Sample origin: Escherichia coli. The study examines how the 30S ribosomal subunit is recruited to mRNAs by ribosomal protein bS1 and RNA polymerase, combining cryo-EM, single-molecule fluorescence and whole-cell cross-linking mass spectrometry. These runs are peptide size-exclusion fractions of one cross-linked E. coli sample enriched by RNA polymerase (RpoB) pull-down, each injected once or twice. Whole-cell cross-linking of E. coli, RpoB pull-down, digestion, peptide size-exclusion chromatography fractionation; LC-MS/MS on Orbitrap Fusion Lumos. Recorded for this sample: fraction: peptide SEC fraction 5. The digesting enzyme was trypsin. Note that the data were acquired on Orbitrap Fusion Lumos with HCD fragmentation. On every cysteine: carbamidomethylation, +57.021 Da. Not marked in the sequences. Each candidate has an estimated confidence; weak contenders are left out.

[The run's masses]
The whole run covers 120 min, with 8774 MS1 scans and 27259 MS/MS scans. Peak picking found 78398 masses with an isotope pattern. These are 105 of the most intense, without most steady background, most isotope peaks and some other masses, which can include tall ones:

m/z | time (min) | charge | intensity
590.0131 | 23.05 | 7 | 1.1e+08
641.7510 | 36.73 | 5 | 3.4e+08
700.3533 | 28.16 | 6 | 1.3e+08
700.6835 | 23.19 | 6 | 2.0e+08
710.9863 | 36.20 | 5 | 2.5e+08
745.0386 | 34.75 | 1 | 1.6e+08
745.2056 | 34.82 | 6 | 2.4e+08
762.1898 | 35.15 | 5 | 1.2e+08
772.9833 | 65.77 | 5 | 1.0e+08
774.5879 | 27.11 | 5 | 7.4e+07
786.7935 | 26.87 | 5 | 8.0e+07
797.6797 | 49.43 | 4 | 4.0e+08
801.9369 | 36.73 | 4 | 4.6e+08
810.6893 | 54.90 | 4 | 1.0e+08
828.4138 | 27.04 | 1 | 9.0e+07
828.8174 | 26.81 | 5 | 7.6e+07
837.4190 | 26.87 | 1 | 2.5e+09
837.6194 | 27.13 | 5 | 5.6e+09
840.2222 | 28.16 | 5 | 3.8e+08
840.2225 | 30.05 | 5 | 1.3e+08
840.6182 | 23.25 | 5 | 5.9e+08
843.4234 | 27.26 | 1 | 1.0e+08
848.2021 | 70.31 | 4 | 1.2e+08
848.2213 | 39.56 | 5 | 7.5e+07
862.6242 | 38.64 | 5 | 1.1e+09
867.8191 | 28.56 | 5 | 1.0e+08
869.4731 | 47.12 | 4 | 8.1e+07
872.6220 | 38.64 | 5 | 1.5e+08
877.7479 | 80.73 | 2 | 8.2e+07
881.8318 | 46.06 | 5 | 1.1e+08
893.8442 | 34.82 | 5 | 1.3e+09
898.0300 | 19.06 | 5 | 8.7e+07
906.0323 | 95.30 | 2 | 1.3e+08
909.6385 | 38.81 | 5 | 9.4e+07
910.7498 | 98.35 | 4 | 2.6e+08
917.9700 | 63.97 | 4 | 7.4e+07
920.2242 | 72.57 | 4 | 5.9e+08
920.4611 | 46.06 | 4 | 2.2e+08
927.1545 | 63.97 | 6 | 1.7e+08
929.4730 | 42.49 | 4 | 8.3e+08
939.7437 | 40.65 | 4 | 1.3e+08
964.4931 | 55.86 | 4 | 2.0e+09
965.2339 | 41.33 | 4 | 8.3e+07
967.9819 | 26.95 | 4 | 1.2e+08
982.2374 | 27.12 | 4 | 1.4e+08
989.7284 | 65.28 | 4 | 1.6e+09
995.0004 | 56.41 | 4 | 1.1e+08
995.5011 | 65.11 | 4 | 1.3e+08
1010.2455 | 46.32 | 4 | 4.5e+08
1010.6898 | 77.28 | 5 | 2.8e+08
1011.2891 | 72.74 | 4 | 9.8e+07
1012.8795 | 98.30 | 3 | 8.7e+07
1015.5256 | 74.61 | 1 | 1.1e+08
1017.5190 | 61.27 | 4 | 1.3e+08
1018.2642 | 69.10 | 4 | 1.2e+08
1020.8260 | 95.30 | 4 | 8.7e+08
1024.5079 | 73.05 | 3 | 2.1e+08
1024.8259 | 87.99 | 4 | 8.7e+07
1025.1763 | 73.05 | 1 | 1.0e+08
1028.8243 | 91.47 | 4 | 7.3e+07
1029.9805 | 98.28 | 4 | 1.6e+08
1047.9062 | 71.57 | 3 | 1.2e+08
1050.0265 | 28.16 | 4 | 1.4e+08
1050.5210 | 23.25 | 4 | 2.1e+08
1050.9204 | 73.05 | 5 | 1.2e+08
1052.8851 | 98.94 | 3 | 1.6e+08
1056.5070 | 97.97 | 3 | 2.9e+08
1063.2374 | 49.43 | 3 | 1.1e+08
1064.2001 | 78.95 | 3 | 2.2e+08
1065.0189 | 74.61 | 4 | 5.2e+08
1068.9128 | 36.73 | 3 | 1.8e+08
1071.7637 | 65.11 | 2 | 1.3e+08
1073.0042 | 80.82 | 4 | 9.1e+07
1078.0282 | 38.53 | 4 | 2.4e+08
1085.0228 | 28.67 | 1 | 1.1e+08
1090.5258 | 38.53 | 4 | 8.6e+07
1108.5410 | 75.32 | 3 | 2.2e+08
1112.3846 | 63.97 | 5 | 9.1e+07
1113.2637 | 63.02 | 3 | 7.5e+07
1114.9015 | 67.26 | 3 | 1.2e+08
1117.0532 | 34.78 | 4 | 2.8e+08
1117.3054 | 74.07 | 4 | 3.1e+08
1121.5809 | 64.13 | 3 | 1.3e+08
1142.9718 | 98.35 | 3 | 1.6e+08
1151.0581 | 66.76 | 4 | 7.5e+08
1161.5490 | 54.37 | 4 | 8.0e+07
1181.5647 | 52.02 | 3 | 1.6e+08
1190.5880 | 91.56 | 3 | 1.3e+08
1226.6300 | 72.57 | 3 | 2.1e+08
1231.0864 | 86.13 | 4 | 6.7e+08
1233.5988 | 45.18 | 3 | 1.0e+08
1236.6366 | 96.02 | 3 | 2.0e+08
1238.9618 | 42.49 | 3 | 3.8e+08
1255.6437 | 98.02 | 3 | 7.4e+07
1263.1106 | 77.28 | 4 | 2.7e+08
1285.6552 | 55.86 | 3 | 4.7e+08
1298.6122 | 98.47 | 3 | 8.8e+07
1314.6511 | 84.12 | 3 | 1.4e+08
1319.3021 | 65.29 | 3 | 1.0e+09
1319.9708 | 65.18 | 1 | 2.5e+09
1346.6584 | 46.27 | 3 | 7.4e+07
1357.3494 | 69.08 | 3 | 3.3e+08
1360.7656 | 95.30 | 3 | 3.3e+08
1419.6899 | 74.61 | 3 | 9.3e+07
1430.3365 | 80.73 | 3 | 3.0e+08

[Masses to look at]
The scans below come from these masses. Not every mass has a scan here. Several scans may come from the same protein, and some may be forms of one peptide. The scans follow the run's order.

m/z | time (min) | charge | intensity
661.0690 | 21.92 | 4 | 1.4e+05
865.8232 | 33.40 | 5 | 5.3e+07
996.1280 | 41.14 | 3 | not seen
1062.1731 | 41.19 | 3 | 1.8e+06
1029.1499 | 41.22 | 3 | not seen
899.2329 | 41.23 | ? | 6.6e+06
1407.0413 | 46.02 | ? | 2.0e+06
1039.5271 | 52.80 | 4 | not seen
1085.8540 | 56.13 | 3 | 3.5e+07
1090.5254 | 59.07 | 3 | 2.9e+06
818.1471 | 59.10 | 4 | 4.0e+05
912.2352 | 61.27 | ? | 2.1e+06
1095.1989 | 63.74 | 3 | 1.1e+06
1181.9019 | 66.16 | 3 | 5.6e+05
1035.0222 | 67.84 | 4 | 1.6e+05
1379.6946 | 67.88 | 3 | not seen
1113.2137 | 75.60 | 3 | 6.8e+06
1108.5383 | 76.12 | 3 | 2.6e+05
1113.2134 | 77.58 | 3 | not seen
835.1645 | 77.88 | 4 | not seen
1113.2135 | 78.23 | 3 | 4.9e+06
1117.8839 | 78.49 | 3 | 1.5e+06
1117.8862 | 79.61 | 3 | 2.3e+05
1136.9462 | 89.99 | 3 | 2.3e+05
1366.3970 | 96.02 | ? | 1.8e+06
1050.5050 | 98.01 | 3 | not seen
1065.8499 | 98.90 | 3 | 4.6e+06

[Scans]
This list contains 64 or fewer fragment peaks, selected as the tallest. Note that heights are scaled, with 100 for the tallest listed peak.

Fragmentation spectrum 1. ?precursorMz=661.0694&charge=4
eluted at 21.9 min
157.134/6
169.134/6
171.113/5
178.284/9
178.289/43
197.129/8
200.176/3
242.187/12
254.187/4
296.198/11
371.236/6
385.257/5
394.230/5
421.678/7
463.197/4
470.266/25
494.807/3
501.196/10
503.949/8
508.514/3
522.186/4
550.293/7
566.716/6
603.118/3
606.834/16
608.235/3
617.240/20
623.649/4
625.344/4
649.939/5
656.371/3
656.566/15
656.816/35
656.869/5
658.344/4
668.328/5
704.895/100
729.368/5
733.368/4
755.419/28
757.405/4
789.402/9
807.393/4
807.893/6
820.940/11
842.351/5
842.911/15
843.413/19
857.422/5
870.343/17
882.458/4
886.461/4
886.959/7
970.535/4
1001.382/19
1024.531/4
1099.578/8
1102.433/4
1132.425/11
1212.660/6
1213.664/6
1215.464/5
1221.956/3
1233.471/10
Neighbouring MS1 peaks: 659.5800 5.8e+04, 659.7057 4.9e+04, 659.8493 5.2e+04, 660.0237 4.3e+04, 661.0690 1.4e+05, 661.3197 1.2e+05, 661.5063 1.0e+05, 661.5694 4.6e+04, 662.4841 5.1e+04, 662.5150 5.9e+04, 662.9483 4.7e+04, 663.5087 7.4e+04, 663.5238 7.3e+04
Shortlist:
#1 DCGTHEGIMMTPVIEGGDVKEPLR (fairly confident, 90%)
Source protein: DNA-directed RNA polymerase subunit beta' (rpoC, P0A8T8)
Labelled peaks: 169.134 PV-CO internal, 171.113 GI internal, 197.129 PV internal, 371.236 y6^2+, 385.257 y3, 470.266 y13^3+, 501.196 b9^2+, 503.949 y14^3+, 550.293 y10^2+, 566.716 b10^2+, 606.834 y11^2+, 608.235 b11-H2O^2+, 617.240 b11^2+, 656.371 y12^2+, 656.566 precursor-H2O^4+, 656.816 precursor-NH3^4+, 704.895 y13^2+, 755.419 y14^2+, 789.402 y22^3+, 820.940 y15^2+, 842.351 a8, 870.343 b8, 886.461 y16^2+, 886.959 y16^2+ iso1, 970.535 y9, 1001.382 b9, 1099.578 y10, 1132.425 b10, 1212.660 y11, 1213.664 y11 iso1, 1215.464 b11-H2O, 1233.471 b11

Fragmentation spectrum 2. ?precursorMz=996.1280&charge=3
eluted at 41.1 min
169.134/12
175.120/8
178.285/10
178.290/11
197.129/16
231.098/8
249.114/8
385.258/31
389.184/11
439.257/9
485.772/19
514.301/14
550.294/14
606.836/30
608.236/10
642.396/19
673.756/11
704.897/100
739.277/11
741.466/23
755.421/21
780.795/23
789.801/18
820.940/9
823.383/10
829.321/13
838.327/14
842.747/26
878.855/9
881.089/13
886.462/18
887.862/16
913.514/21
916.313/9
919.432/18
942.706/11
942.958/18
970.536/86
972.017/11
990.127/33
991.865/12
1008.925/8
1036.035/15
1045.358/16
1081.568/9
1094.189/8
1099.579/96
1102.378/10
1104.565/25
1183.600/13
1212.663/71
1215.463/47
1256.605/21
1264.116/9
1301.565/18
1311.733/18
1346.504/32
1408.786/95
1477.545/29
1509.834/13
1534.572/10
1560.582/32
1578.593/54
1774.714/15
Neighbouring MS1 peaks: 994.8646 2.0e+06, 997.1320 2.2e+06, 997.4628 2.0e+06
Compared with scan 1, the neutral mass is about 345.11 Da heavier. Recurring here: that scan's y10, y10^2+, y11, y11^2+, y13^2+, y14^2+, y15^2+ and y16^2+. Shifted by that mass, divided by the ion's charge: that scan's b8 to 1215.463 (b11 here), b9 to 1346.504 (b12 here), b9^2+ to 673.756 (b12^2+ here), b10 to 1477.545 (b13 here), b10^2+ to 739.277 (b13^2+ here).
Shortlist:
#1 TEDDCGTHEGIMMTPVIEGGDVKEPLR (confident, 99%)
Source protein: DNA-directed RNA polymerase subunit beta' (rpoC, P0A8T8)
Labelled peaks: 169.134 PV-CO internal, 175.120 y1, 197.129 PV internal, 231.098 b2, 385.258 y3, 439.257 PVIE internal, 485.772 y9^2+, 514.301 y4, 550.294 y10^2+, 606.836 y11^2+, 608.236 b11^2+, 642.396 y5, 673.756 b12^2+, 704.897 y13^2+, 739.277 b13^2+, 741.466 y6, 755.421 y14^2+, 780.795 b14-H2O^2+, 789.801 b14^2+, 820.940 y15^2+, 829.321 b15-H2O^2+, 838.327 b15^2+, 878.855 b16-H2O^2+, 881.089 y24^3+, 886.462 y16^2+, 887.862 b16^2+, 913.514 y8, 916.313 b8, 919.432 y25^3+, 970.536 y9, 990.127 precursor-H2O^3+, 1008.925 b18^2+, 1036.035 y19^2+, 1045.358 b9, 1081.568 y10-H2O, 1099.579 y10, 1102.378 b10, 1104.565 y20^2+, 1183.600 y22^2+, 1212.663 y11, 1215.463 b11, 1301.565 b24^2+, 1311.733 y12, 1346.504 b12, 1408.786 y13, 1477.545 b13, 1509.834 y14, 1560.582 b14-H2O, 1578.593 b14, 1774.714 b16

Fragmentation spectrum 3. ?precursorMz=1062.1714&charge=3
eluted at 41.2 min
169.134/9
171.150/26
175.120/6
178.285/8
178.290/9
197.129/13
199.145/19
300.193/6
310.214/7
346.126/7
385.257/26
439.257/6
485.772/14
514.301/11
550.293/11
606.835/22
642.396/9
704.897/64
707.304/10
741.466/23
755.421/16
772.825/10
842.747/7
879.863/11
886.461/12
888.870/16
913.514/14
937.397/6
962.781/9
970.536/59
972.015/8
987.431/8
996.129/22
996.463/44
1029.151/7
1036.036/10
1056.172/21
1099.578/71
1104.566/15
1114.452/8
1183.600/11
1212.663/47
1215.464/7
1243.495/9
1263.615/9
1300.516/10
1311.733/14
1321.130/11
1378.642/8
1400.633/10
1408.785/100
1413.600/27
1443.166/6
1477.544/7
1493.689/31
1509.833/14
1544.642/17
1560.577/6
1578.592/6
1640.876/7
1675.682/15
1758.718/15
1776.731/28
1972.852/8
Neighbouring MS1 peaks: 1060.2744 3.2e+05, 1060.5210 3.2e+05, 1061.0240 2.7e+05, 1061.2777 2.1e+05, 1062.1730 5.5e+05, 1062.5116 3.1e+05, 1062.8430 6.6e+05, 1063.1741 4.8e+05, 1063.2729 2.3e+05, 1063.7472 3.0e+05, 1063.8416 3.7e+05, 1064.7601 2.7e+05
Compared with scan 2, this peptide measures about 198.13 Da heavier. The peaks in common include that scan's y13, y13^2+, y14, y14^2+, y16^2+, y19^2+, y20^2+ and y22^2+. Shifted by that mass, divided by the ion's charge: scan 2's b8 to 1114.452 (b10 here), b9 to 1243.495 (b11 here), b10 to 1300.516 (b12 here), b11 to 1413.600 (b13 here), b11^2+ to 707.304 (b13^2+ here).
Shortlist:
#1 VVTEDDCGTHEGIMMTPVIEGGDVKEPLR (confident, 99%)
Source protein: DNA-directed RNA polymerase subunit beta' (rpoC, P0A8T8)
Labelled peaks: 169.134 PV-CO internal, 171.150 a2, 175.120 y1, 197.129 PV internal, 199.145 b2, 300.193 b3, 310.214 PVI internal, 346.126 TED internal, 385.257 y3, 439.257 PVIE internal, 485.772 y9^2+, 514.301 y4, 550.293 y10^2+, 606.835 y11^2+, 642.396 y5, 704.897 y13^2+, 707.304 b13^2+, 741.466 y6, 755.421 y14^2+, 772.825 b14^2+, 879.863 b16-H2O^2+, 886.461 y16^2+, 888.870 b16^2+, 913.514 y8, 937.397 b17^2+, 970.536 y9, 996.129 y27^3+, 996.463 y27^3+ iso1, 1029.151 y28^3+, 1036.036 y19^2+, 1056.172 precursor-H2O^3+, 1099.578 y10, 1104.566 y20^2+, 1114.452 b10, 1183.600 y22^2+, 1212.663 y11, 1243.495 b11, 1263.615 y23^2+, 1300.516 b12, 1311.733 y12, 1321.130 y24^2+, 1378.642 y25^2+, 1400.633 b26^2+, 1408.785 y13, 1413.600 b13, 1443.166 y26^2+, 1493.689 y27^2+, 1509.833 y14, 1544.642 b14, 1640.876 y15, 1675.682 b15, 1758.718 b16-H2O, 1776.731 b16, 1972.852 b18

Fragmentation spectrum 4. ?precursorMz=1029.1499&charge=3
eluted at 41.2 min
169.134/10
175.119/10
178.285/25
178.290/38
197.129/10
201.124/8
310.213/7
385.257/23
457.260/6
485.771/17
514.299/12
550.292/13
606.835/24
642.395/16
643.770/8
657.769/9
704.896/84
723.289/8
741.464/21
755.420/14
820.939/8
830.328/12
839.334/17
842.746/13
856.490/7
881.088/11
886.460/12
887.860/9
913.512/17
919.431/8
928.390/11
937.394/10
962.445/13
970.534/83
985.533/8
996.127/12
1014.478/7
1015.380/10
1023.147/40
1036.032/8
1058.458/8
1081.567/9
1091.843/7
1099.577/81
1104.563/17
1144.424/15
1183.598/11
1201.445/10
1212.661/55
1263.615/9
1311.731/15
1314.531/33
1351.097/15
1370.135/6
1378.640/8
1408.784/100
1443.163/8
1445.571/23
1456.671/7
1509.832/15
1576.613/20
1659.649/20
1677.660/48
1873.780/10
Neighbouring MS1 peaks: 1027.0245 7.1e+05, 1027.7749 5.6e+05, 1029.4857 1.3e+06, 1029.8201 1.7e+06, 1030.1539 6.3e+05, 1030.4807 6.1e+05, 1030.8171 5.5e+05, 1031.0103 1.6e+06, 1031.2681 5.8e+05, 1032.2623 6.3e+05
Against scan 3, the neutral mass is about 99.06 Da lighter. Shared peaks include scan 3's y16^2+, y19^2+, y20^2+, y22^2+, y23^2+, y25^2+, y26^2+ and y27^3+. Moved by the same mass: that scan's b3 to 201.124 (b2 here), b10 to 1015.380 (b9 here), b11 to 1144.424 (b10 here), b12 to 1201.445 (b11 here), b13 to 1314.531 (b12 here).
Shortlist:
#1 VTEDDCGTHEGIMMTPVIEGGDVKEPLR (confident, 99%)
Source protein: DNA-directed RNA polymerase subunit beta' (rpoC, P0A8T8)
Labelled peaks: 169.134 PV-CO internal, 175.119 y1, 197.129 PV internal, 201.124 b2, 310.213 PVI internal, 385.257 y3, 457.260 y8^2+, 485.771 y9^2+, 514.299 y4, 550.292 y10^2+, 606.835 y11^2+, 642.395 y5, 657.769 b12^2+, 704.896 y13^2+, 723.289 b13^2+, 741.464 y6, 755.420 y14^2+, 820.939 y15^2+, 830.328 b15-H2O^2+, 839.334 b15^2+, 856.490 y7, 886.460 y16^2+, 887.860 b16^2+, 913.512 y8, 919.431 y25^3+, 928.390 b17-H2O^2+, 937.394 b17^2+, 962.445 y26^3+, 970.534 y9, 996.127 y27^3+, 1015.380 b9, 1023.147 precursor-H2O^3+, 1036.032 y19^2+, 1058.458 b19^2+, 1081.567 y10-H2O, 1099.577 y10, 1104.563 y20^2+, 1144.424 b10, 1183.598 y22^2+, 1201.445 b11, 1212.661 y11, 1263.615 y23^2+, 1311.731 y12, 1314.531 b12, 1351.097 b25^2+, 1370.135 y25-NH3^2+, 1378.640 y25^2+, 1408.784 y13, 1443.163 y26^2+, 1445.571 b13, 1509.832 y14, 1576.613 b14, 1659.649 b15-H2O, 1677.660 b15, 1873.780 b17

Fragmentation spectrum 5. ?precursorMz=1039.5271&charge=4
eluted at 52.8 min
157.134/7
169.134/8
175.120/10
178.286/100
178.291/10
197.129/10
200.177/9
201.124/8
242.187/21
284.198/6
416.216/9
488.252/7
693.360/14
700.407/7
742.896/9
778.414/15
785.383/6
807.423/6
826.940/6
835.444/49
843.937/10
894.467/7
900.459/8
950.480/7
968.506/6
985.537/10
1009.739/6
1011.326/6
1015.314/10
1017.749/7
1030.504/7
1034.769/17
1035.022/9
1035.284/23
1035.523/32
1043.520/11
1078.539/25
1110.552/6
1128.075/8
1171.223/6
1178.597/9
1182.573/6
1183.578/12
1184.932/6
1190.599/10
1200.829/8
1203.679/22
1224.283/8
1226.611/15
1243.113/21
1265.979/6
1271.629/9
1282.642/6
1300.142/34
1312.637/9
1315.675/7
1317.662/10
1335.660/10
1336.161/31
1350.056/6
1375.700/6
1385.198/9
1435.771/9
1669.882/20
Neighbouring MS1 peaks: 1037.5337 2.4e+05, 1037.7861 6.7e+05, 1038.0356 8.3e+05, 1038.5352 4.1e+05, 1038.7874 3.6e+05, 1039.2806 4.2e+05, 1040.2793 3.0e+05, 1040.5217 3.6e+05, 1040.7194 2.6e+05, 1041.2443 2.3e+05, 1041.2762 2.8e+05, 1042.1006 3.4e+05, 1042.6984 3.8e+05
Shortlist:
#1 VPYGAVLAKGDGEQVAGGETVANWDPHTMPVITEVSGFVR at M+1 (fairly confident, 90%)
Source protein: DNA-directed RNA polymerase subunit beta' (rpoC, P0A8T8)
Labelled peaks: 169.134 a2, 175.120 y1, 197.129 b2, 201.124 TV internal, 284.198 AVL internal, 488.252 b5, 693.360 b14^2+, 700.407 b7, 742.896 b15^2+, 778.414 b16^2+, 894.467 y8, 950.480 b20^2+, 1034.769 precursor-H2O^4+, 1035.022 precursor-NH3^4+, 1078.539 y19^2+, 1128.075 y20^2+, 1178.597 y21^2+, 1203.679 y11, 1243.113 b25^2+, 1271.629 y23^2+, 1282.642 b26-H2O^2+, 1300.142 y24^2+, 1335.660 y25^2+, 1336.161 y25^2+ iso1, 1385.198 y26^2+, 1435.771 y13

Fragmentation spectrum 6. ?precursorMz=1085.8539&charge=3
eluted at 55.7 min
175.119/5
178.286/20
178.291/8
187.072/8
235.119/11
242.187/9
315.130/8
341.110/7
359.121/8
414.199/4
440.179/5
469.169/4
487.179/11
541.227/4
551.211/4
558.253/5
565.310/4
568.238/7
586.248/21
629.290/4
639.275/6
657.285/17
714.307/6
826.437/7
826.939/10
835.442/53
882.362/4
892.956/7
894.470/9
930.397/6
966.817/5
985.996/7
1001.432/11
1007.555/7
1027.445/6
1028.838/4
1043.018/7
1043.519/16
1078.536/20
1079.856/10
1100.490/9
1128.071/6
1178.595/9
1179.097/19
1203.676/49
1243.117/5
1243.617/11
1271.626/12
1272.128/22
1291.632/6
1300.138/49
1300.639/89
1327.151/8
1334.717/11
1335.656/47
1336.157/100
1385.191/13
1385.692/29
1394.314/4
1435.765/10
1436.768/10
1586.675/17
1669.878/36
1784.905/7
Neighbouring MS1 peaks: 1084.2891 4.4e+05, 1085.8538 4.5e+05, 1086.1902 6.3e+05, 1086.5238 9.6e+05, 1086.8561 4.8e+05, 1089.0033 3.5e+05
Shortlist:
#1 GDGEQVAGGETVANWDPHTMPVITEVSGFVR (confident, 99%)
Source protein: DNA-directed RNA polymerase subunit beta' (rpoC, P0A8T8)
Labelled peaks: 175.119 y1, 187.072 GE internal, 235.119 PH internal, 315.130 GEQ internal, 341.110 b4-H2O, 359.121 b4, 414.199 GEQV internal, 469.169 b5-H2O, 487.179 b5, 558.253 a6, 565.310 y5, 568.238 b6-H2O, 586.248 b6, 629.290 a7, 639.275 b7-H2O, 657.285 b7, 714.307 b8, 826.437 y15-H2O^2+, 826.939 y15-H2O^2+ iso1, 835.442 y15^2+, 882.362 b10-H2O, 892.956 y16^2+, 894.470 y8, 985.996 y17^2+, 1007.555 y9, 1043.018 y18^2+, 1043.519 y18^2+ iso1, 1078.536 y19^2+, 1079.856 precursor-H2O^3+, 1100.490 b12, 1128.071 y20^2+, 1178.595 y21^2+, 1179.097 y21^2+ iso1, 1203.676 y11, 1243.117 y22^2+, 1243.617 y22^2+ iso1, 1271.626 y23^2+, 1272.128 y23^2+ iso1, 1291.632 y24-NH3^2+, 1300.138 y24^2+, 1300.639 y24^2+ iso1, 1327.151 y25-NH3^2+, 1334.717 y12, 1335.656 y25^2+, 1336.157 y25^2+ iso1, 1385.191 y26^2+, 1385.692 y26^2+ iso1, 1435.765 y13, 1436.768 y13 iso1, 1586.675 b16, 1669.878 y15, 1784.905 y16

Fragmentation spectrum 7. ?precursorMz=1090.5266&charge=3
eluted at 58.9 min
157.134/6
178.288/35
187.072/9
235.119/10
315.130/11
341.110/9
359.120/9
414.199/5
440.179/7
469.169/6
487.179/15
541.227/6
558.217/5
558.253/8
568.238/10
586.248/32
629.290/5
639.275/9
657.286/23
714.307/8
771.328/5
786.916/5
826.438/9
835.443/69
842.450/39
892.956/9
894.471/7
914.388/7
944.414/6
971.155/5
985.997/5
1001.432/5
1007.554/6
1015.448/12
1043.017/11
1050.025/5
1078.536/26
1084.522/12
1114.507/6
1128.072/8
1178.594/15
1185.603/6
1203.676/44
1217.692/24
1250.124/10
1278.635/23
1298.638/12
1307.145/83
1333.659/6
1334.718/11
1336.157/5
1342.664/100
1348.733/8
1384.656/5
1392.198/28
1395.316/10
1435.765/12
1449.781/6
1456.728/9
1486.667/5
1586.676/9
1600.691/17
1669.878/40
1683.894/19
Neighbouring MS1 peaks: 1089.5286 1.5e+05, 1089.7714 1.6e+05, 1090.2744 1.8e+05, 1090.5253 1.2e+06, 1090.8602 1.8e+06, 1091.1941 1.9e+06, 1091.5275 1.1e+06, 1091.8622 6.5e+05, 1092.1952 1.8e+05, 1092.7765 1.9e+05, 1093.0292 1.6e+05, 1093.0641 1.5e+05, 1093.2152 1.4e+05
Compared with scan 6, this peptide measures about 14.02 Da heavier. Shared peaks include scan 6's y15, y15^2+, y16^2+, y17^2+, y18^2+, y19^2+, y20^2+ and y21^2+. Shifted by that mass, divided by the ion's charge: that scan's b12 to 1114.507, b16 to 1600.691, y22^2+ to 1250.124, y23^2+ to 1278.635, y24^2+ to 1307.145.
Shortlist:
#1 GDGEQVAGGE[Methyl]TVANWDPHTMPVITEVSGFVR (fairly confident, 90%)
Source protein: DNA-directed RNA polymerase subunit beta' (rpoC, P0A8T8)
Labelled peaks: 187.072 GE internal, 235.119 PH internal, 315.130 GEQ internal, 341.110 b4-H2O, 359.120 b4, 414.199 GEQV internal, 469.169 b5-H2O, 487.179 b5, 558.253 a6, 568.238 b6-H2O, 586.248 b6, 629.290 a7, 639.275 b7-H2O, 657.286 b7, 714.307 b8, 771.328 b9, 786.916 y14^2+, 826.438 y15-H2O^2+, 835.443 y15^2+, 892.956 y16^2+, 894.471 y8, 914.388 b10, 985.997 y17^2+, 1007.554 y9, 1043.017 y18^2+, 1078.536 y19^2+, 1084.522 precursor-H2O^3+, 1114.507 b12, 1128.072 y20^2+, 1178.594 y21^2+, 1203.676 y11, 1250.124 y22^2+, 1278.635 y23^2+, 1298.638 y24-NH3^2+, 1307.145 y24^2+, 1333.659 y25-H2O^2+, 1334.718 y12, 1342.664 y25^2+, 1392.198 y26^2+, 1435.765 y13, 1600.691 b16, 1669.878 y15

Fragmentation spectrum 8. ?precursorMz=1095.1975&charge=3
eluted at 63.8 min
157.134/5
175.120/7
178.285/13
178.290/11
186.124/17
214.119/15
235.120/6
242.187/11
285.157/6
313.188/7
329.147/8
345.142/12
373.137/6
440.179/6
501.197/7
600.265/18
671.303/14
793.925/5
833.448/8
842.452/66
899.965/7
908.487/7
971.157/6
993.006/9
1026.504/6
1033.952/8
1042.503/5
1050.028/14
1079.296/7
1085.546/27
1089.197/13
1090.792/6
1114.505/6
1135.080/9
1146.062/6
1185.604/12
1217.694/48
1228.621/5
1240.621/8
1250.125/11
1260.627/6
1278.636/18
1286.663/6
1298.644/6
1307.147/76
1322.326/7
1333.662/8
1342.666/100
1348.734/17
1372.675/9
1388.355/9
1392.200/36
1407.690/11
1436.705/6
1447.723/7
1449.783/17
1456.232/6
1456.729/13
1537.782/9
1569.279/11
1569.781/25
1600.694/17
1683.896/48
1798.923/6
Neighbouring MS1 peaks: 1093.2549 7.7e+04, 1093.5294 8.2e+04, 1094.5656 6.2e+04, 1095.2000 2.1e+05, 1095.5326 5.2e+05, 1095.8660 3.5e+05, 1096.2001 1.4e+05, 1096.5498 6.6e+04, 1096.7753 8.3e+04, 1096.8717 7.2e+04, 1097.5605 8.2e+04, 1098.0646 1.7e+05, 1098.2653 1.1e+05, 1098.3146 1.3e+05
Shortlist: no peptide assigned

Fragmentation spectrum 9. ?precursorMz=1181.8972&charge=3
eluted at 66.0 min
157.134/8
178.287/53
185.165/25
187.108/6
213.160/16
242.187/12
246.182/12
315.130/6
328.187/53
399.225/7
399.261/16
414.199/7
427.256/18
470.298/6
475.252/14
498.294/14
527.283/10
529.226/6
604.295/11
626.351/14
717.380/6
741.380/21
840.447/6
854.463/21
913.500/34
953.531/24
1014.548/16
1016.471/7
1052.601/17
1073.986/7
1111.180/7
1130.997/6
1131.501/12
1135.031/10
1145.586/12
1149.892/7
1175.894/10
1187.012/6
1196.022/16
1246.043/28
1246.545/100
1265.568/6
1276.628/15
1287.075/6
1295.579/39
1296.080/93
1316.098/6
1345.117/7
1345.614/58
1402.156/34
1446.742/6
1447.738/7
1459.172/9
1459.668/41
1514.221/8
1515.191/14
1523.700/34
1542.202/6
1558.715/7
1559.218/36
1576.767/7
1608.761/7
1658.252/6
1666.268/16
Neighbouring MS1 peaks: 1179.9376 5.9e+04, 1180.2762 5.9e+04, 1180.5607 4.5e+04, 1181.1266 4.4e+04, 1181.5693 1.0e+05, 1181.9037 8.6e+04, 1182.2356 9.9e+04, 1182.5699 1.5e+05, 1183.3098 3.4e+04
Shortlist: unassigned

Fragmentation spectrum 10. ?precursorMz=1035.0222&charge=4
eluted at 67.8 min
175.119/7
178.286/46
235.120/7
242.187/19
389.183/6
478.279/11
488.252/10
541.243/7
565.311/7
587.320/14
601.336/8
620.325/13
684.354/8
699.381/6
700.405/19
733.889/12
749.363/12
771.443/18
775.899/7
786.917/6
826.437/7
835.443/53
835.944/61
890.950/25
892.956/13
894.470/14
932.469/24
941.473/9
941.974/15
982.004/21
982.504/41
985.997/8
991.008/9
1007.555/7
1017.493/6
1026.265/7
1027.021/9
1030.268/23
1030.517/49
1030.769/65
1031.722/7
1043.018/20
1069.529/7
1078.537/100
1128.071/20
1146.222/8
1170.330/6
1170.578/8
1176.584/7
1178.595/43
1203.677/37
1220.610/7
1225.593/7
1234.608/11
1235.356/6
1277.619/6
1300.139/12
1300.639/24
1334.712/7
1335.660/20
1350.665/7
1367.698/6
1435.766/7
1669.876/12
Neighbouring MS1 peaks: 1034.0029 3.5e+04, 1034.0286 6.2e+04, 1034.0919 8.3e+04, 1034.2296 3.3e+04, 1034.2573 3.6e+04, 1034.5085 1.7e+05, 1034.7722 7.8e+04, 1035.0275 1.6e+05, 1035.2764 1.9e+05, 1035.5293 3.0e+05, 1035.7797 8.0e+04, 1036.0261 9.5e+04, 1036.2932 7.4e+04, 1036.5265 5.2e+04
Relative to scan 6, the neutral mass is about 881.52 Da heavier. Shared peaks include that scan's y16^2+, y17^2+, y18^2+, y19^2+, y20^2+, y21^2+, y24^2+ and y25^2+.
Shortlist:
#1 VPYGAVLAKGDGEQ[Ammonia-loss]VAGGETVANWDPHTMPVITEVSGFVR (tentative, 60%)
Source protein: DNA-directed RNA polymerase subunit beta' (rpoC, P0A8T8), if the peptide is right
Labelled peaks: 175.119 y1, 235.120 PH internal, 389.183 PYGA internal, 478.279 y4, 488.252 b5, 565.311 y5, 587.320 b6, 601.336 PYGAVL internal, 620.325 b13-H2O^2+, 700.405 b7, 771.443 b8, 786.917 y14^2+, 826.437 y15-H2O^2+, 835.443 y15^2+, 835.944 y15^2+ iso1, 892.956 y16^2+, 894.470 y8, 941.974 b20^2+, 985.997 y17^2+, 1007.555 y9, 1027.021 b22^2+, 1030.517 precursor-H2O^4+, 1030.769 precursor-NH3^4+, 1043.018 y18^2+, 1069.529 y19-H2O^2+, 1078.537 y19^2+, 1128.071 y20^2+, 1178.595 y21^2+, 1203.677 y11, 1225.593 b25-H2O^2+, 1300.139 y24^2+, 1300.639 y24^2+ iso1, 1334.712 y12, 1335.660 y25^2+, 1350.665 b14-H2O, 1435.766 y13, 1669.876 y15

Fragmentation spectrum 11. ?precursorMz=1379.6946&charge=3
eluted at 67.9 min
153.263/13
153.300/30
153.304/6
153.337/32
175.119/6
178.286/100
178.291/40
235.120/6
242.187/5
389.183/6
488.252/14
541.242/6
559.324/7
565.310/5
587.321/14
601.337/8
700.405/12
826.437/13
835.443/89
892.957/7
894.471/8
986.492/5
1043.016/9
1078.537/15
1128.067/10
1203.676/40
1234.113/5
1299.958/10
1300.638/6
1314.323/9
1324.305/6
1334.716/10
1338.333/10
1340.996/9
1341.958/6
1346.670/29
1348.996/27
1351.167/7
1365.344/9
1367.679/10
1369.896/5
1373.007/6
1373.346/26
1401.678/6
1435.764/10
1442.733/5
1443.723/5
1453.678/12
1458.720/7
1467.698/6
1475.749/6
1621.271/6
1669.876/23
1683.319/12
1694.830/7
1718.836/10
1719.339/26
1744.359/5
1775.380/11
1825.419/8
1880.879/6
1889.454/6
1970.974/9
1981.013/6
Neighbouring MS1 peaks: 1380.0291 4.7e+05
Shortlist:
#1 VPYGAVLAKGDGEQ[Ammonia-loss]VAGGETVANWDPHTMPVITEVSGFVR (doubtful, 30%)
Source protein: DNA-directed RNA polymerase subunit beta' (rpoC, P0A8T8), if the peptide is right
Labelled peaks: 175.119 y1, 389.183 PYGA internal, 488.252 b5, 559.324 a6, 565.310 y5, 587.321 b6, 601.337 PYGAVL internal, 700.405 b7, 826.437 y15-H2O^2+, 835.443 y15^2+, 892.957 y16^2+, 894.471 y8, 1043.016 y18^2+, 1078.537 y19^2+, 1128.067 y20^2+, 1203.676 y11, 1234.113 y22-H2O^2+, 1314.323 y38^3+, 1334.716 y12, 1346.670 y39^3+, 1435.764 y13, 1467.698 b29^2+, 1669.876 y15, 1719.339 y33^2+, 1825.419 y35^2+, 1970.974 y17

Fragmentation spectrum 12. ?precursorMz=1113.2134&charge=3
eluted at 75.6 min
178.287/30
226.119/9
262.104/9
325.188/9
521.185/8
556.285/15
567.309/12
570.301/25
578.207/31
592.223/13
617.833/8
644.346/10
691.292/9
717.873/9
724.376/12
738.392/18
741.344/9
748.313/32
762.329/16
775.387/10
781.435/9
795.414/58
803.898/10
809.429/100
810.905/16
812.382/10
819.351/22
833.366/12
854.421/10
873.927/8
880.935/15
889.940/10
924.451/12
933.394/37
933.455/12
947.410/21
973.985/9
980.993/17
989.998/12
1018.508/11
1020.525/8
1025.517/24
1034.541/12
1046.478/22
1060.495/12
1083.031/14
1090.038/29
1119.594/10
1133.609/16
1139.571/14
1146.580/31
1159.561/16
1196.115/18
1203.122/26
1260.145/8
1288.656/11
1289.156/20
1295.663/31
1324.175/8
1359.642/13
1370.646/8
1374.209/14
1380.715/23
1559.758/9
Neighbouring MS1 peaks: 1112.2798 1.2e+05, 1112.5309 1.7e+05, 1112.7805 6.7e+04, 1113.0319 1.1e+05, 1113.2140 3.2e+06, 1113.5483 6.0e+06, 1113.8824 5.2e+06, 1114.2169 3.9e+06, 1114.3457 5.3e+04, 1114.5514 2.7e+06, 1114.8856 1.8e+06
Shortlist:
#1 RAAGE[Methyl]APAAPQVTAEDASASLAELLNAGLGGSDNE (tentative, 55%)
#2 R[Methyl]AAGEAPAAPQVTAEDASASLAELLNAGLGGSDNE (doubtful, 30%)
Source protein: DNA-directed RNA polymerase subunit beta' (rpoC, P0A8T8)
Labelled peaks (top candidate): 226.119 PQ internal, 262.104 y2, 325.188 PQV internal, 521.185 y5, 567.309 b12^2+, 570.301 b6, 578.207 y6, 617.833 b13^2+, 644.346 b14-H2O^2+, 691.292 y7, 717.873 b15^2+, 738.392 b8, 748.313 y8, 775.387 b16^2+, 781.435 a9, 809.429 b9, 810.905 b17^2+, 819.351 y9, 854.421 b18^2+, 880.935 b19-H2O^2+, 889.940 b19^2+, 924.451 b20-H2O^2+, 933.394 y10, 933.455 b20^2+, 980.993 b21-H2O^2+, 989.998 b21^2+, 1025.517 b22^2+, 1034.541 b11, 1046.478 y11, 1090.038 b23^2+, 1133.609 b12, 1146.580 b24^2+, 1159.561 y12, 1203.122 b25^2+, 1260.145 b26^2+, 1295.663 b27^2+, 1324.175 b28^2+, 1359.642 y14, 1380.715 b29^2+, 1559.758 y16

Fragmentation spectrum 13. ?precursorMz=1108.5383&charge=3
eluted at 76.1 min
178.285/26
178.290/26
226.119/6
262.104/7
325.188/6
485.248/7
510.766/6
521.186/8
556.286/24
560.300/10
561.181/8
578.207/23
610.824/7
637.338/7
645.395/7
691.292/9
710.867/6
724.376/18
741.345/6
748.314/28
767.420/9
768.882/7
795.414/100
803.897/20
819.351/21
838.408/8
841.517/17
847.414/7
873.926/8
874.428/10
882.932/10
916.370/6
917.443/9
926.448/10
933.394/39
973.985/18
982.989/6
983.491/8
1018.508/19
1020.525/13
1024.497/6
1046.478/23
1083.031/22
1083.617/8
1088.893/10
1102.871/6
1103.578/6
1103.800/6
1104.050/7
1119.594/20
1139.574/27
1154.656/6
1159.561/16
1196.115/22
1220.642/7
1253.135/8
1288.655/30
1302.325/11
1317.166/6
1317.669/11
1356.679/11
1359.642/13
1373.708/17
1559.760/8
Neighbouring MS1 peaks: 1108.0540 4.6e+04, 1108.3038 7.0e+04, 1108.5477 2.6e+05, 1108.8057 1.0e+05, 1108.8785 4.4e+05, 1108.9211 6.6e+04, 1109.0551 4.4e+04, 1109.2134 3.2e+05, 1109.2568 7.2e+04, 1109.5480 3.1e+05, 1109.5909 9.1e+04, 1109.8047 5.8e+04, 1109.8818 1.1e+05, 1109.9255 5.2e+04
Shortlist:
#1 RAAGEAPAAPQVTAEDASASLAELLNAGLGGSDNE (confident, 99%)
Source protein: DNA-directed RNA polymerase subunit beta' (rpoC, P0A8T8)
Labelled peaks: 226.119 PQ internal, 262.104 y2, 325.188 PQV internal, 485.248 b5, 510.766 b11^2+, 521.186 y5, 556.286 b6, 560.300 b12^2+, 561.181 y6-NH3, 578.207 y6, 610.824 b13^2+, 637.338 b14-H2O^2+, 691.292 y7, 710.867 b15^2+, 724.376 b8, 748.314 y8, 767.420 a9, 795.414 b9, 803.897 b17^2+, 819.351 y9, 838.408 b18-H2O^2+, 847.414 b18^2+, 873.926 b19-H2O^2+, 874.428 b19-H2O^2+ iso1, 882.932 b19^2+, 916.370 y10-NH3, 917.443 b20-H2O^2+, 926.448 b20^2+, 933.394 y10, 973.985 b21-H2O^2+, 982.989 b21^2+, 983.491 b21^2+ iso1, 1018.508 b22^2+, 1020.525 b11, 1046.478 y11, 1083.031 b23^2+, 1102.871 precursor-NH3^3+, 1119.594 b12, 1139.574 b24^2+, 1159.561 y12, 1196.115 b25^2+, 1220.642 b13, 1253.135 b26^2+, 1288.655 b27^2+, 1317.166 b28^2+, 1317.669 b28^2+ iso1, 1359.642 y14, 1373.708 b29^2+, 1559.760 y16

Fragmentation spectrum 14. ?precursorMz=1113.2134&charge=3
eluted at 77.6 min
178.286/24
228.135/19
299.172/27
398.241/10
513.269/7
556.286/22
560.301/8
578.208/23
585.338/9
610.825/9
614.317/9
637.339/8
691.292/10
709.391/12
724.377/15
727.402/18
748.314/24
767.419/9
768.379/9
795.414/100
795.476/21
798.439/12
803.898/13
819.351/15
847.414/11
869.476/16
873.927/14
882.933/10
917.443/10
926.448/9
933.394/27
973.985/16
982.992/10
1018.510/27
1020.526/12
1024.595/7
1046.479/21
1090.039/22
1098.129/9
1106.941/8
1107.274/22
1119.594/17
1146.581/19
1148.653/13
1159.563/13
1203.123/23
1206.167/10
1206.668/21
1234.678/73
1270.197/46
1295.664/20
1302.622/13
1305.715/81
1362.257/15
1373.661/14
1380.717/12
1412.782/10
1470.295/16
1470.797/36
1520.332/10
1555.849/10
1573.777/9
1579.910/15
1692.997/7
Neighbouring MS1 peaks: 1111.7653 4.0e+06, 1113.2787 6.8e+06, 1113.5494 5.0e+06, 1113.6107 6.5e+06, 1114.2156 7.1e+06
Against scan 13, the neutral mass is about 14.03 Da heavier. Recurring here: scan 13's b22^2+, y6, y7, y8, y9, y10, y11 and y12. Shifted by that mass, divided by the ion's charge: scan 13's b23^2+ to 1090.039, b24^2+ to 1146.581, b25^2+ to 1203.123, b27^2+ to 1295.664, b29^2+ to 1380.717.
Shortlist:
#1 RAAGEAPAAPQVTAEDASASLAE[Methyl]LLNAGLGGSDNE (fairly confident, 90%)
Source protein: DNA-directed RNA polymerase subunit beta' (rpoC, P0A8T8)
Labelled peaks: 228.135 QV internal, 299.172 LNA internal, 556.286 b6, 560.301 b12^2+, 578.208 y6, 610.825 b13^2+, 637.339 b14-H2O^2+, 691.292 y7, 724.377 b8, 748.314 y8, 767.419 a9, 768.379 b16^2+, 795.414 b9, 803.898 b17^2+, 819.351 y9, 847.414 b18^2+, 873.927 b19-H2O^2+, 882.933 b19^2+, 917.443 b20-H2O^2+, 926.448 b20^2+, 933.394 y10, 973.985 b21-H2O^2+, 982.992 b21^2+, 1018.510 b22^2+, 1020.526 b11, 1046.479 y11, 1090.039 b23^2+, 1119.594 b12, 1146.581 b24^2+, 1159.563 y12, 1203.123 b25^2+, 1295.664 b27^2+, 1302.622 y13, 1373.661 y14, 1380.717 b29^2+, 1573.777 y16

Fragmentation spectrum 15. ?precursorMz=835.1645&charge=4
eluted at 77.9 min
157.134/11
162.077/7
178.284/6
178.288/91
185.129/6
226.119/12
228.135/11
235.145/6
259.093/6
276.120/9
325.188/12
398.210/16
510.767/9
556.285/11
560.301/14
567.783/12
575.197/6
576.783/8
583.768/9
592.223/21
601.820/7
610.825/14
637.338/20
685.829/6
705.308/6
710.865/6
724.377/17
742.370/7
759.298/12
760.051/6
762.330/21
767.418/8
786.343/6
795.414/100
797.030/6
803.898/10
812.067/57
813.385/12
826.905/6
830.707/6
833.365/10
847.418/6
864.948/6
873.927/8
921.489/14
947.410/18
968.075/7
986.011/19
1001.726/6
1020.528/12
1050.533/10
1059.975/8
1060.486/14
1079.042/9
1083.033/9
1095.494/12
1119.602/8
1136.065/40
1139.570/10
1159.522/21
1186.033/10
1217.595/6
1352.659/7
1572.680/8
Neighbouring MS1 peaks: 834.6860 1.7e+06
Same neutral mass as scan 14, at another charge and at about the same time. A modification may sit on another residue here, which would move the fragments between the two sites. The peaks in common include that scan's b8, b9, b11, b12, b12^2+, b13^2+, b17^2+ and b18^2+.
Shortlist:
#1 RAAGEAPAAPQVTAEDASASLAELLNAGLGGSDNE[Methyl] (fairly confident, 90%)
Source protein: DNA-directed RNA polymerase subunit beta' (rpoC, P0A8T8)
Labelled peaks: 157.134 LA-CO internal, 162.077 y1, 185.129 LA internal, 226.119 PQ internal, 228.135 QV internal, 259.093 y2-NH3, 276.120 y2, 325.188 PQV internal, 398.210 b9^2+, 510.767 b11^2+, 556.285 b6, 560.301 b12^2+, 575.197 y6-NH3, 592.223 y6, 601.820 b13-H2O^2+, 610.825 b13^2+, 637.338 b14-H2O^2+, 705.308 y7, 710.865 b15^2+, 724.377 b8, 762.330 y8, 767.418 a9, 795.414 b9, 803.898 b17^2+, 833.365 y9, 847.418 b18^2+, 873.927 b19-H2O^2+, 947.410 y10, 1020.528 b11, 1060.486 y11, 1083.033 b23^2+, 1119.602 b12, 1139.570 b24^2+

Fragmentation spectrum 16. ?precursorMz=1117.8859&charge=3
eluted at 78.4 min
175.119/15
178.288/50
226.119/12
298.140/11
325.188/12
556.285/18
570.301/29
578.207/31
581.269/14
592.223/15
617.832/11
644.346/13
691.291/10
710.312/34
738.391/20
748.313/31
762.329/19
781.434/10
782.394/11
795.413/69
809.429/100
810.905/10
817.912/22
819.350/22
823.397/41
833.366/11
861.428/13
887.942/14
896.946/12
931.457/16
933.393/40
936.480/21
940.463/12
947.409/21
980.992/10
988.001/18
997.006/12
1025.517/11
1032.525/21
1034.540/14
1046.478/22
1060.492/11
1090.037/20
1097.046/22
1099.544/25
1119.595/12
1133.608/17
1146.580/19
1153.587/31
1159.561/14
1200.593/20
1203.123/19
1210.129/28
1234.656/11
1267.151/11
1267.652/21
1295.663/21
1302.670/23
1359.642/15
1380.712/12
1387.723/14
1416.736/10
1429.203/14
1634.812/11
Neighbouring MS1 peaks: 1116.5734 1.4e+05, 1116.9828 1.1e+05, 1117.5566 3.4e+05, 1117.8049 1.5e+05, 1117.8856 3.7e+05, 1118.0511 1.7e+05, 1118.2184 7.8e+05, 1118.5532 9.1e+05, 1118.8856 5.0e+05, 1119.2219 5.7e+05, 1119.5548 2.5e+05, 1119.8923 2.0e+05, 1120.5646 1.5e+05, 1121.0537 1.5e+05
Shortlist:
#1 RAAGE[Methyl]APAAPQVTAE[Methyl]DASASLAELLNAGLGGSDNE (tentative, 40%)
#2 R[Methyl]AAGEAPAAPQVTAE[Methyl]DASASLAELLNAGLGGSDNE (doubtful, 20%)
#3 RAAGE[Methyl]APAAPQVTAED[Methyl]ASASLAELLNAGLGGSDNE (doubtful, 20%)
#4 R[Methyl]AAGEAPAAPQVTAED[Methyl]ASASLAELLNAGLGGSDNE (doubtful, 10%)
Source protein: DNA-directed RNA polymerase subunit beta' (rpoC, P0A8T8)
Labelled peaks (top candidate): 226.119 PQ internal, 325.188 PQV internal, 570.301 b6, 578.207 y6, 617.832 b13^2+, 644.346 b14-H2O^2+, 691.291 y7, 738.391 b8, 748.313 y8, 781.434 a9, 782.394 b16^2+, 809.429 b9, 817.912 b17^2+, 819.350 y9, 861.428 b18^2+, 887.942 b19-H2O^2+, 896.946 b19^2+, 931.457 b20-H2O^2+, 933.393 y10, 940.463 b20^2+, 988.001 b21-H2O^2+, 997.006 b21^2+, 1032.525 b22^2+, 1034.540 b11, 1046.478 y11, 1097.046 b23^2+, 1133.608 b12, 1153.587 b24^2+, 1159.561 y12, 1210.129 b25^2+, 1234.656 b13, 1267.151 b26^2+, 1267.652 b26^2+ iso1, 1302.670 b27^2+, 1359.642 y14, 1387.723 b29^2+, 1634.812 b17

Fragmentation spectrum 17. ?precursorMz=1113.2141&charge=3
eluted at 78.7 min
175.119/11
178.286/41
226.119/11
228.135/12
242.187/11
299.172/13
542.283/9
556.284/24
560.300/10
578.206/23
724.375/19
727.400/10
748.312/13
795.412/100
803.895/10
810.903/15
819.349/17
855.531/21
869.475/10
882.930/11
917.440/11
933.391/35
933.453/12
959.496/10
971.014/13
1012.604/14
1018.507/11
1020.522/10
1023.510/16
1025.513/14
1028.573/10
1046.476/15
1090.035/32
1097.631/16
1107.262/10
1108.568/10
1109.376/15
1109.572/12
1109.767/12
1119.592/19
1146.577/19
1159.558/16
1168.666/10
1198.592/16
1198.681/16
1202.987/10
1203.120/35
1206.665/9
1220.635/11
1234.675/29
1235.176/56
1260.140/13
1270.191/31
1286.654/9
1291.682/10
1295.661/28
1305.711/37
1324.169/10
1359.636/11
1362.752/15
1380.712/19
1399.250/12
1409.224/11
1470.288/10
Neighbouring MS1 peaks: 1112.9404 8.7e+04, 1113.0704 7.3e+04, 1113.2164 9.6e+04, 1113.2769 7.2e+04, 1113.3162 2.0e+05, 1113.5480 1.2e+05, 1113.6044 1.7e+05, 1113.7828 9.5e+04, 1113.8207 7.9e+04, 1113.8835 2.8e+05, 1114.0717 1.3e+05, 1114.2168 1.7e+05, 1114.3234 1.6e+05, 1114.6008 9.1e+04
Shortlist:
#1 RAAGEAPAAPQVTAE[Methyl]DASASLAELLNAGLGGSDNE (tentative, 40%)
#2 RAAGEAPAAPQVTAEDASASLAE[Methyl]LLNAGLGGSDNE (doubtful, 20%)
#3 RAAGEAPAAPQVTAED[Methyl]ASASLAELLNAGLGGSDNE (doubtful, 15%)
Source protein: DNA-directed RNA polymerase subunit beta' (rpoC, P0A8T8), if the peptide is right
Labelled peaks (top candidate): 226.119 PQ internal, 228.135 QV internal, 299.172 LNA internal, 556.284 b6, 560.300 b12^2+, 578.206 y6, 724.375 b8, 748.312 y8, 795.412 b9, 810.903 b17^2+, 819.349 y9, 933.391 y10, 933.453 b20^2+, 1020.522 b11, 1025.513 b22^2+, 1046.476 y11, 1090.035 b23^2+, 1119.592 b12, 1146.577 b24^2+, 1159.558 y12, 1203.120 b25^2+, 1220.635 b13, 1260.140 b26^2+, 1286.654 b27-H2O^2+, 1291.682 b14, 1295.661 b27^2+, 1324.169 b28^2+, 1359.636 y14, 1380.712 b29^2+, 1409.224 b30^2+

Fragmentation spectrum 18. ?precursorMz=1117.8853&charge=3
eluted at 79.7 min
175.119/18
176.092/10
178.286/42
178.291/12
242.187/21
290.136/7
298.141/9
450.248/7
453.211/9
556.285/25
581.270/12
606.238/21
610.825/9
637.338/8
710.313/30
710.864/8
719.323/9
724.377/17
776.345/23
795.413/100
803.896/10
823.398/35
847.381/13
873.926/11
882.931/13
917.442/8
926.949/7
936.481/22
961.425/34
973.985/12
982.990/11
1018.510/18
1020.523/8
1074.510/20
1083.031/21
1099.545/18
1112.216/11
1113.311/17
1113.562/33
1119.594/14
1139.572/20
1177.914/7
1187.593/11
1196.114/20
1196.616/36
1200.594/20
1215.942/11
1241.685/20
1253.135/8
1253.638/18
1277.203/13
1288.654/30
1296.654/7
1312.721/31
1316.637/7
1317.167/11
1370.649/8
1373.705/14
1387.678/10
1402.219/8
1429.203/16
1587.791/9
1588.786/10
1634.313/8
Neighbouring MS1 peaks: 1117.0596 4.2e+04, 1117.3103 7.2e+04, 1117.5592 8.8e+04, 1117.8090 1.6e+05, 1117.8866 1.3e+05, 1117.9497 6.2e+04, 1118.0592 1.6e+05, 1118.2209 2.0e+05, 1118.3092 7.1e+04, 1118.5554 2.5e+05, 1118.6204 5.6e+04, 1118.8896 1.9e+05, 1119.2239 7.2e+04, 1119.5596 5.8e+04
Shortlist: no peptide assigned

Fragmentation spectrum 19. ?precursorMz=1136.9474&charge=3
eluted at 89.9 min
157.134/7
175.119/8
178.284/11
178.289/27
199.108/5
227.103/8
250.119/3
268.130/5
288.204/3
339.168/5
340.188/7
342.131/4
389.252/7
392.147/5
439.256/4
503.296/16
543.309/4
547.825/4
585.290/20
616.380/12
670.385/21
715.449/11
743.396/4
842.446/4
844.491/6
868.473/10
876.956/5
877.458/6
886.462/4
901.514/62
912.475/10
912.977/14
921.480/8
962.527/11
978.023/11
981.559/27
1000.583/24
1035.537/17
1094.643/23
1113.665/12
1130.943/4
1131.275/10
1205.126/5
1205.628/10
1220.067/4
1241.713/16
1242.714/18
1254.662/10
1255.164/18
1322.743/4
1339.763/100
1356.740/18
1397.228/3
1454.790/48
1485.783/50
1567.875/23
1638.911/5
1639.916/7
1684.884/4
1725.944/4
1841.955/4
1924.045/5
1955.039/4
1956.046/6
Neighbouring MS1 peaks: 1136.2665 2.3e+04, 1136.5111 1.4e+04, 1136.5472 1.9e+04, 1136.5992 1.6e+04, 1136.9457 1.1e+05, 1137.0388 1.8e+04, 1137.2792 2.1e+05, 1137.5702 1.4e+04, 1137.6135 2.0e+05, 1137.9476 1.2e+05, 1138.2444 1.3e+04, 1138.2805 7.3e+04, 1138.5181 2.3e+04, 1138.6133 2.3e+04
Shortlist:
#1 ALAMRPEVILFDEPTSALDPELVGEVLNTIR (confident, 99%)
Source protein: L-cystine transport system ATP-binding protein TcyN (tcyN, P37774)
Labelled peaks: 157.134 a2, 175.119 y1, 199.108 PT internal, 227.103 PE internal, 288.204 y2, 340.188 PEL internal, 342.131 DEP internal, 389.252 y3, 392.147 FDE internal, 439.256 PEVI internal, 503.296 y4, 543.309 b5, 547.825 b10^2+, 585.290 PTSALD internal, 616.380 y5, 670.385 y12^2+, 715.449 y6, 743.396 b13^2+, 842.446 b15^2+, 844.491 y7, 868.473 b8, 876.956 b16-H2O^2+, 877.458 b16-H2O^2+ iso1, 901.514 y8, 912.475 b17-H2O^2+, 912.977 b17-H2O^2+ iso1, 921.480 b17^2+, 962.527 y18^2+, 978.023 b18^2+, 981.559 b9, 1000.583 y9, 1035.537 b19^2+, 1094.643 b10, 1113.665 y10, 1130.943 precursor-H2O^3+, 1131.275 precursor-NH3^3+, 1205.126 b22^2+, 1205.628 y22-H2O^2+, 1241.713 b11, 1242.714 y11, 1254.662 b23^2+, 1255.164 b23^2+ iso1, 1322.743 y12-NH3, 1339.763 y12, 1356.740 b12, 1397.228 b26^2+, 1454.790 y13, 1485.783 b13, 1567.875 y14, 1638.911 y15, 1639.916 y15 iso1, 1725.944 y16, 1841.955 b17, 1924.045 y18, 1955.039 b18, 1956.046 b18 iso1

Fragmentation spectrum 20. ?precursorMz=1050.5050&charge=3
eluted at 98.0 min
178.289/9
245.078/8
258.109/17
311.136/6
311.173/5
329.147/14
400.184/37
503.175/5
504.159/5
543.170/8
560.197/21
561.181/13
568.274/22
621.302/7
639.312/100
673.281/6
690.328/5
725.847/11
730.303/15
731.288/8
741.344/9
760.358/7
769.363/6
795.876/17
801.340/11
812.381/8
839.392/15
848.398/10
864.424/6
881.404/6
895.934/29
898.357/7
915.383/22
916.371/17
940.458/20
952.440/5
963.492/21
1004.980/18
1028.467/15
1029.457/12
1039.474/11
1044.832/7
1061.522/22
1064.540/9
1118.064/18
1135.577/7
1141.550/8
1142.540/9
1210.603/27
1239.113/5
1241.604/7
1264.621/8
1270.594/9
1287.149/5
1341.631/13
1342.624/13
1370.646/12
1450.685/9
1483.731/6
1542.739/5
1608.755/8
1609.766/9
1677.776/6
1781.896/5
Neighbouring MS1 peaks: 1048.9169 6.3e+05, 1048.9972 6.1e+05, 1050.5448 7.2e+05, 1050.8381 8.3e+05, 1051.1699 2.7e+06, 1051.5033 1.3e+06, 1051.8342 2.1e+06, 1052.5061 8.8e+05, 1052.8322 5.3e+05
Shortlist:
#1 AAGEAPAAPQVTAEDASASLAELLNAGLGGS[Dehydrated]DNE (tentative, 55%)
#2 AAGEAPAAPQVTAEDASASLAELLNAGLGGSD[Dehydrated]NE (doubtful, 30%)
#3 AAGEAPAAPQVTAEDASASLAELLNAGLGGSDNE[Dehydrated] (doubtful, 5%)
Source protein: DNA-directed RNA polymerase subunit beta' (rpoC, P0A8T8)
Labelled peaks (top candidate): 245.078 y2-NH3, 258.109 AGE internal, 311.136 b4-H2O, 311.173 APAA internal, 329.147 b4, 400.184 b5, 503.175 y5, 543.170 y6-NH3, 560.197 y6, 568.274 b7, 621.302 b8-H2O, 639.312 b8, 673.281 y7, 730.303 y8, 801.340 y9, 864.424 b10, 898.357 y10-NH3, 915.383 y10, 963.492 b11, 1028.467 y11, 1044.832 precursor-NH3^3+, 1064.540 b12, 1135.577 b13, 1141.550 y12, 1264.621 b14, 1270.594 y13, 1341.631 y14, 1342.624 y14 iso1, 1450.685 b16, 1608.755 b18, 1609.766 b18 iso1, 1677.776 b19-H2O

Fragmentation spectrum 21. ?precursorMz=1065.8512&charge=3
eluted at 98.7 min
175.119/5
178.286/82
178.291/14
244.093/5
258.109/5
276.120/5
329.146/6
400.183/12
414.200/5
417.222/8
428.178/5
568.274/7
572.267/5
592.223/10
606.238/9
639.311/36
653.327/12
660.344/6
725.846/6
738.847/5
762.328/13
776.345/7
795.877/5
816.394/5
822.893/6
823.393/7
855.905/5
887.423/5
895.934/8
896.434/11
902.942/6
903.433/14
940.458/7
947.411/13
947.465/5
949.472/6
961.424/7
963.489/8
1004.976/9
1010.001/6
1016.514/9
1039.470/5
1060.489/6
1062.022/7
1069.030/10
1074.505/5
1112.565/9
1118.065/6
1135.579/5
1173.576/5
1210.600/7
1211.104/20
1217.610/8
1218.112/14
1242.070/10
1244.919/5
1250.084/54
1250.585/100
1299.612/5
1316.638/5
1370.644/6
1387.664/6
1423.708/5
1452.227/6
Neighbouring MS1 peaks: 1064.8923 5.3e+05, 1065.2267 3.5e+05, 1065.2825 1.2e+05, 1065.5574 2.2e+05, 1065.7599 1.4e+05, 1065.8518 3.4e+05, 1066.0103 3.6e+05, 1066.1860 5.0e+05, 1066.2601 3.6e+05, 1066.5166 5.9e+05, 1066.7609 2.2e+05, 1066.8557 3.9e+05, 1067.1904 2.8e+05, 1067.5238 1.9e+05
Shortlist:
#1 AAGEAPAAPQVTAEDASASLAE[Methyl]LLNAGLGGSDNE[Methyl] (doubtful, 35%)
Source protein: DNA-directed RNA polymerase subunit beta' (rpoC, P0A8T8), if the peptide is right
Labelled peaks: 258.109 y2-H2O, 276.120 y2, 329.146 b4, 400.183 b5, 568.274 b7, 592.223 y6, 639.311 b8, 762.328 y8, 947.411 y10, 963.489 b11, 1060.489 y11, 1135.579 b13, 1173.576 y12, 1299.612 y13-NH3, 1316.638 y13, 1370.644 y14-NH3, 1387.664 y14

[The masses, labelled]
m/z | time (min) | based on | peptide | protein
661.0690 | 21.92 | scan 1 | DCGTHEGIMMTPVIEGGDVKEPLR | rpoC
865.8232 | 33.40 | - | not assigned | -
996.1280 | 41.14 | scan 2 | TEDDCGTHEGIMMTPVIEGGDVKEPLR | rpoC
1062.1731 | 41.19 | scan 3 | VVTEDDCGTHEGIMMTPVIEGGDVKEPLR | rpoC
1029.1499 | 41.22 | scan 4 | VTEDDCGTHEGIMMTPVIEGGDVKEPLR | rpoC
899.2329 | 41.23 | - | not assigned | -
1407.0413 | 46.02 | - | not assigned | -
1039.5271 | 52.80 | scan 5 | VPYGAVLAKGDGEQVAGGETVANWDPHTMPVITEVSGFVR at M+1 | rpoC
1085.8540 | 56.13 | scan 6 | GDGEQVAGGETVANWDPHTMPVITEVSGFVR | rpoC
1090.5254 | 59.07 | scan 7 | GDGEQVAGGE[Methyl]TVANWDPHTMPVITEVSGFVR | rpoC
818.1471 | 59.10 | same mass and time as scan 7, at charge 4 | GDGEQVAGGE[Methyl]TVANWDPHTMPVITEVSGFVR | rpoC
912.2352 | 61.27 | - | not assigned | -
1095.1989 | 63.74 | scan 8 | not assigned | -
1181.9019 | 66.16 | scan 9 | not assigned | -
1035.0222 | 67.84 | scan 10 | VPYGAVLAKGDGEQ[Ammonia-loss]VAGGETVANWDPHTMPVITEVSGFVR (uncertain) | rpoC, if the peptide is right
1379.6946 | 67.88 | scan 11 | VPYGAVLAKGDGEQ[Ammonia-loss]VAGGETVANWDPHTMPVITEVSGFVR (only a guess) | rpoC, if the peptide is right
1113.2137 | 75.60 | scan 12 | RAAGE[Methyl]APAAPQVTAEDASASLAELLNAGLGGSDNE (site uncertain) | rpoC
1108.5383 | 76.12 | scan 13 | RAAGEAPAAPQVTAEDASASLAELLNAGLGGSDNE | rpoC
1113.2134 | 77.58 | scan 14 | RAAGEAPAAPQVTAEDASASLAE[Methyl]LLNAGLGGSDNE | rpoC
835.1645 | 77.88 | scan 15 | RAAGEAPAAPQVTAEDASASLAELLNAGLGGSDNE[Methyl] | rpoC
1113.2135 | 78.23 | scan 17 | RAAGEAPAAPQVTAE[Methyl]DASASLAELLNAGLGGSDNE (only a guess) | rpoC, if the peptide is right
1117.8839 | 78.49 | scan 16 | RAAGE[Methyl]APAAPQVTAE[Methyl]DASASLAELLNAGLGGSDNE (site uncertain) | rpoC
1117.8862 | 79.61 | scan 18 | not assigned | -
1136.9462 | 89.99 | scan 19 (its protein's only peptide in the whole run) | ALAMRPEVILFDEPTSALDPELVGEVLNTIR | tcyN (rests on one peptide)
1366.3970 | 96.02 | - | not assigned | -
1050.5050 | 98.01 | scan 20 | AAGEAPAAPQVTAEDASASLAELLNAGLGGS[Dehydrated]DNE (site uncertain) | rpoC
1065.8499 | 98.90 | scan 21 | AAGEAPAAPQVTAEDASASLAE[Methyl]LLNAGLGGSDNE[Methyl] (only a guess) | rpoC, if the peptide is right

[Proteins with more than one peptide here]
- Scans 1, 2, 3, 4, 5, 6, 7, 12, 13, 14, 15, 16 and 20: 8 peptides of DNA-directed RNA polymerase subunit beta' (rpoC, P0A8T8). These scans cover residues 808-836, 997-1036 and 1373-1407 of its 1407 residues. Scans 10, 11, 17 and 21 may belong here too.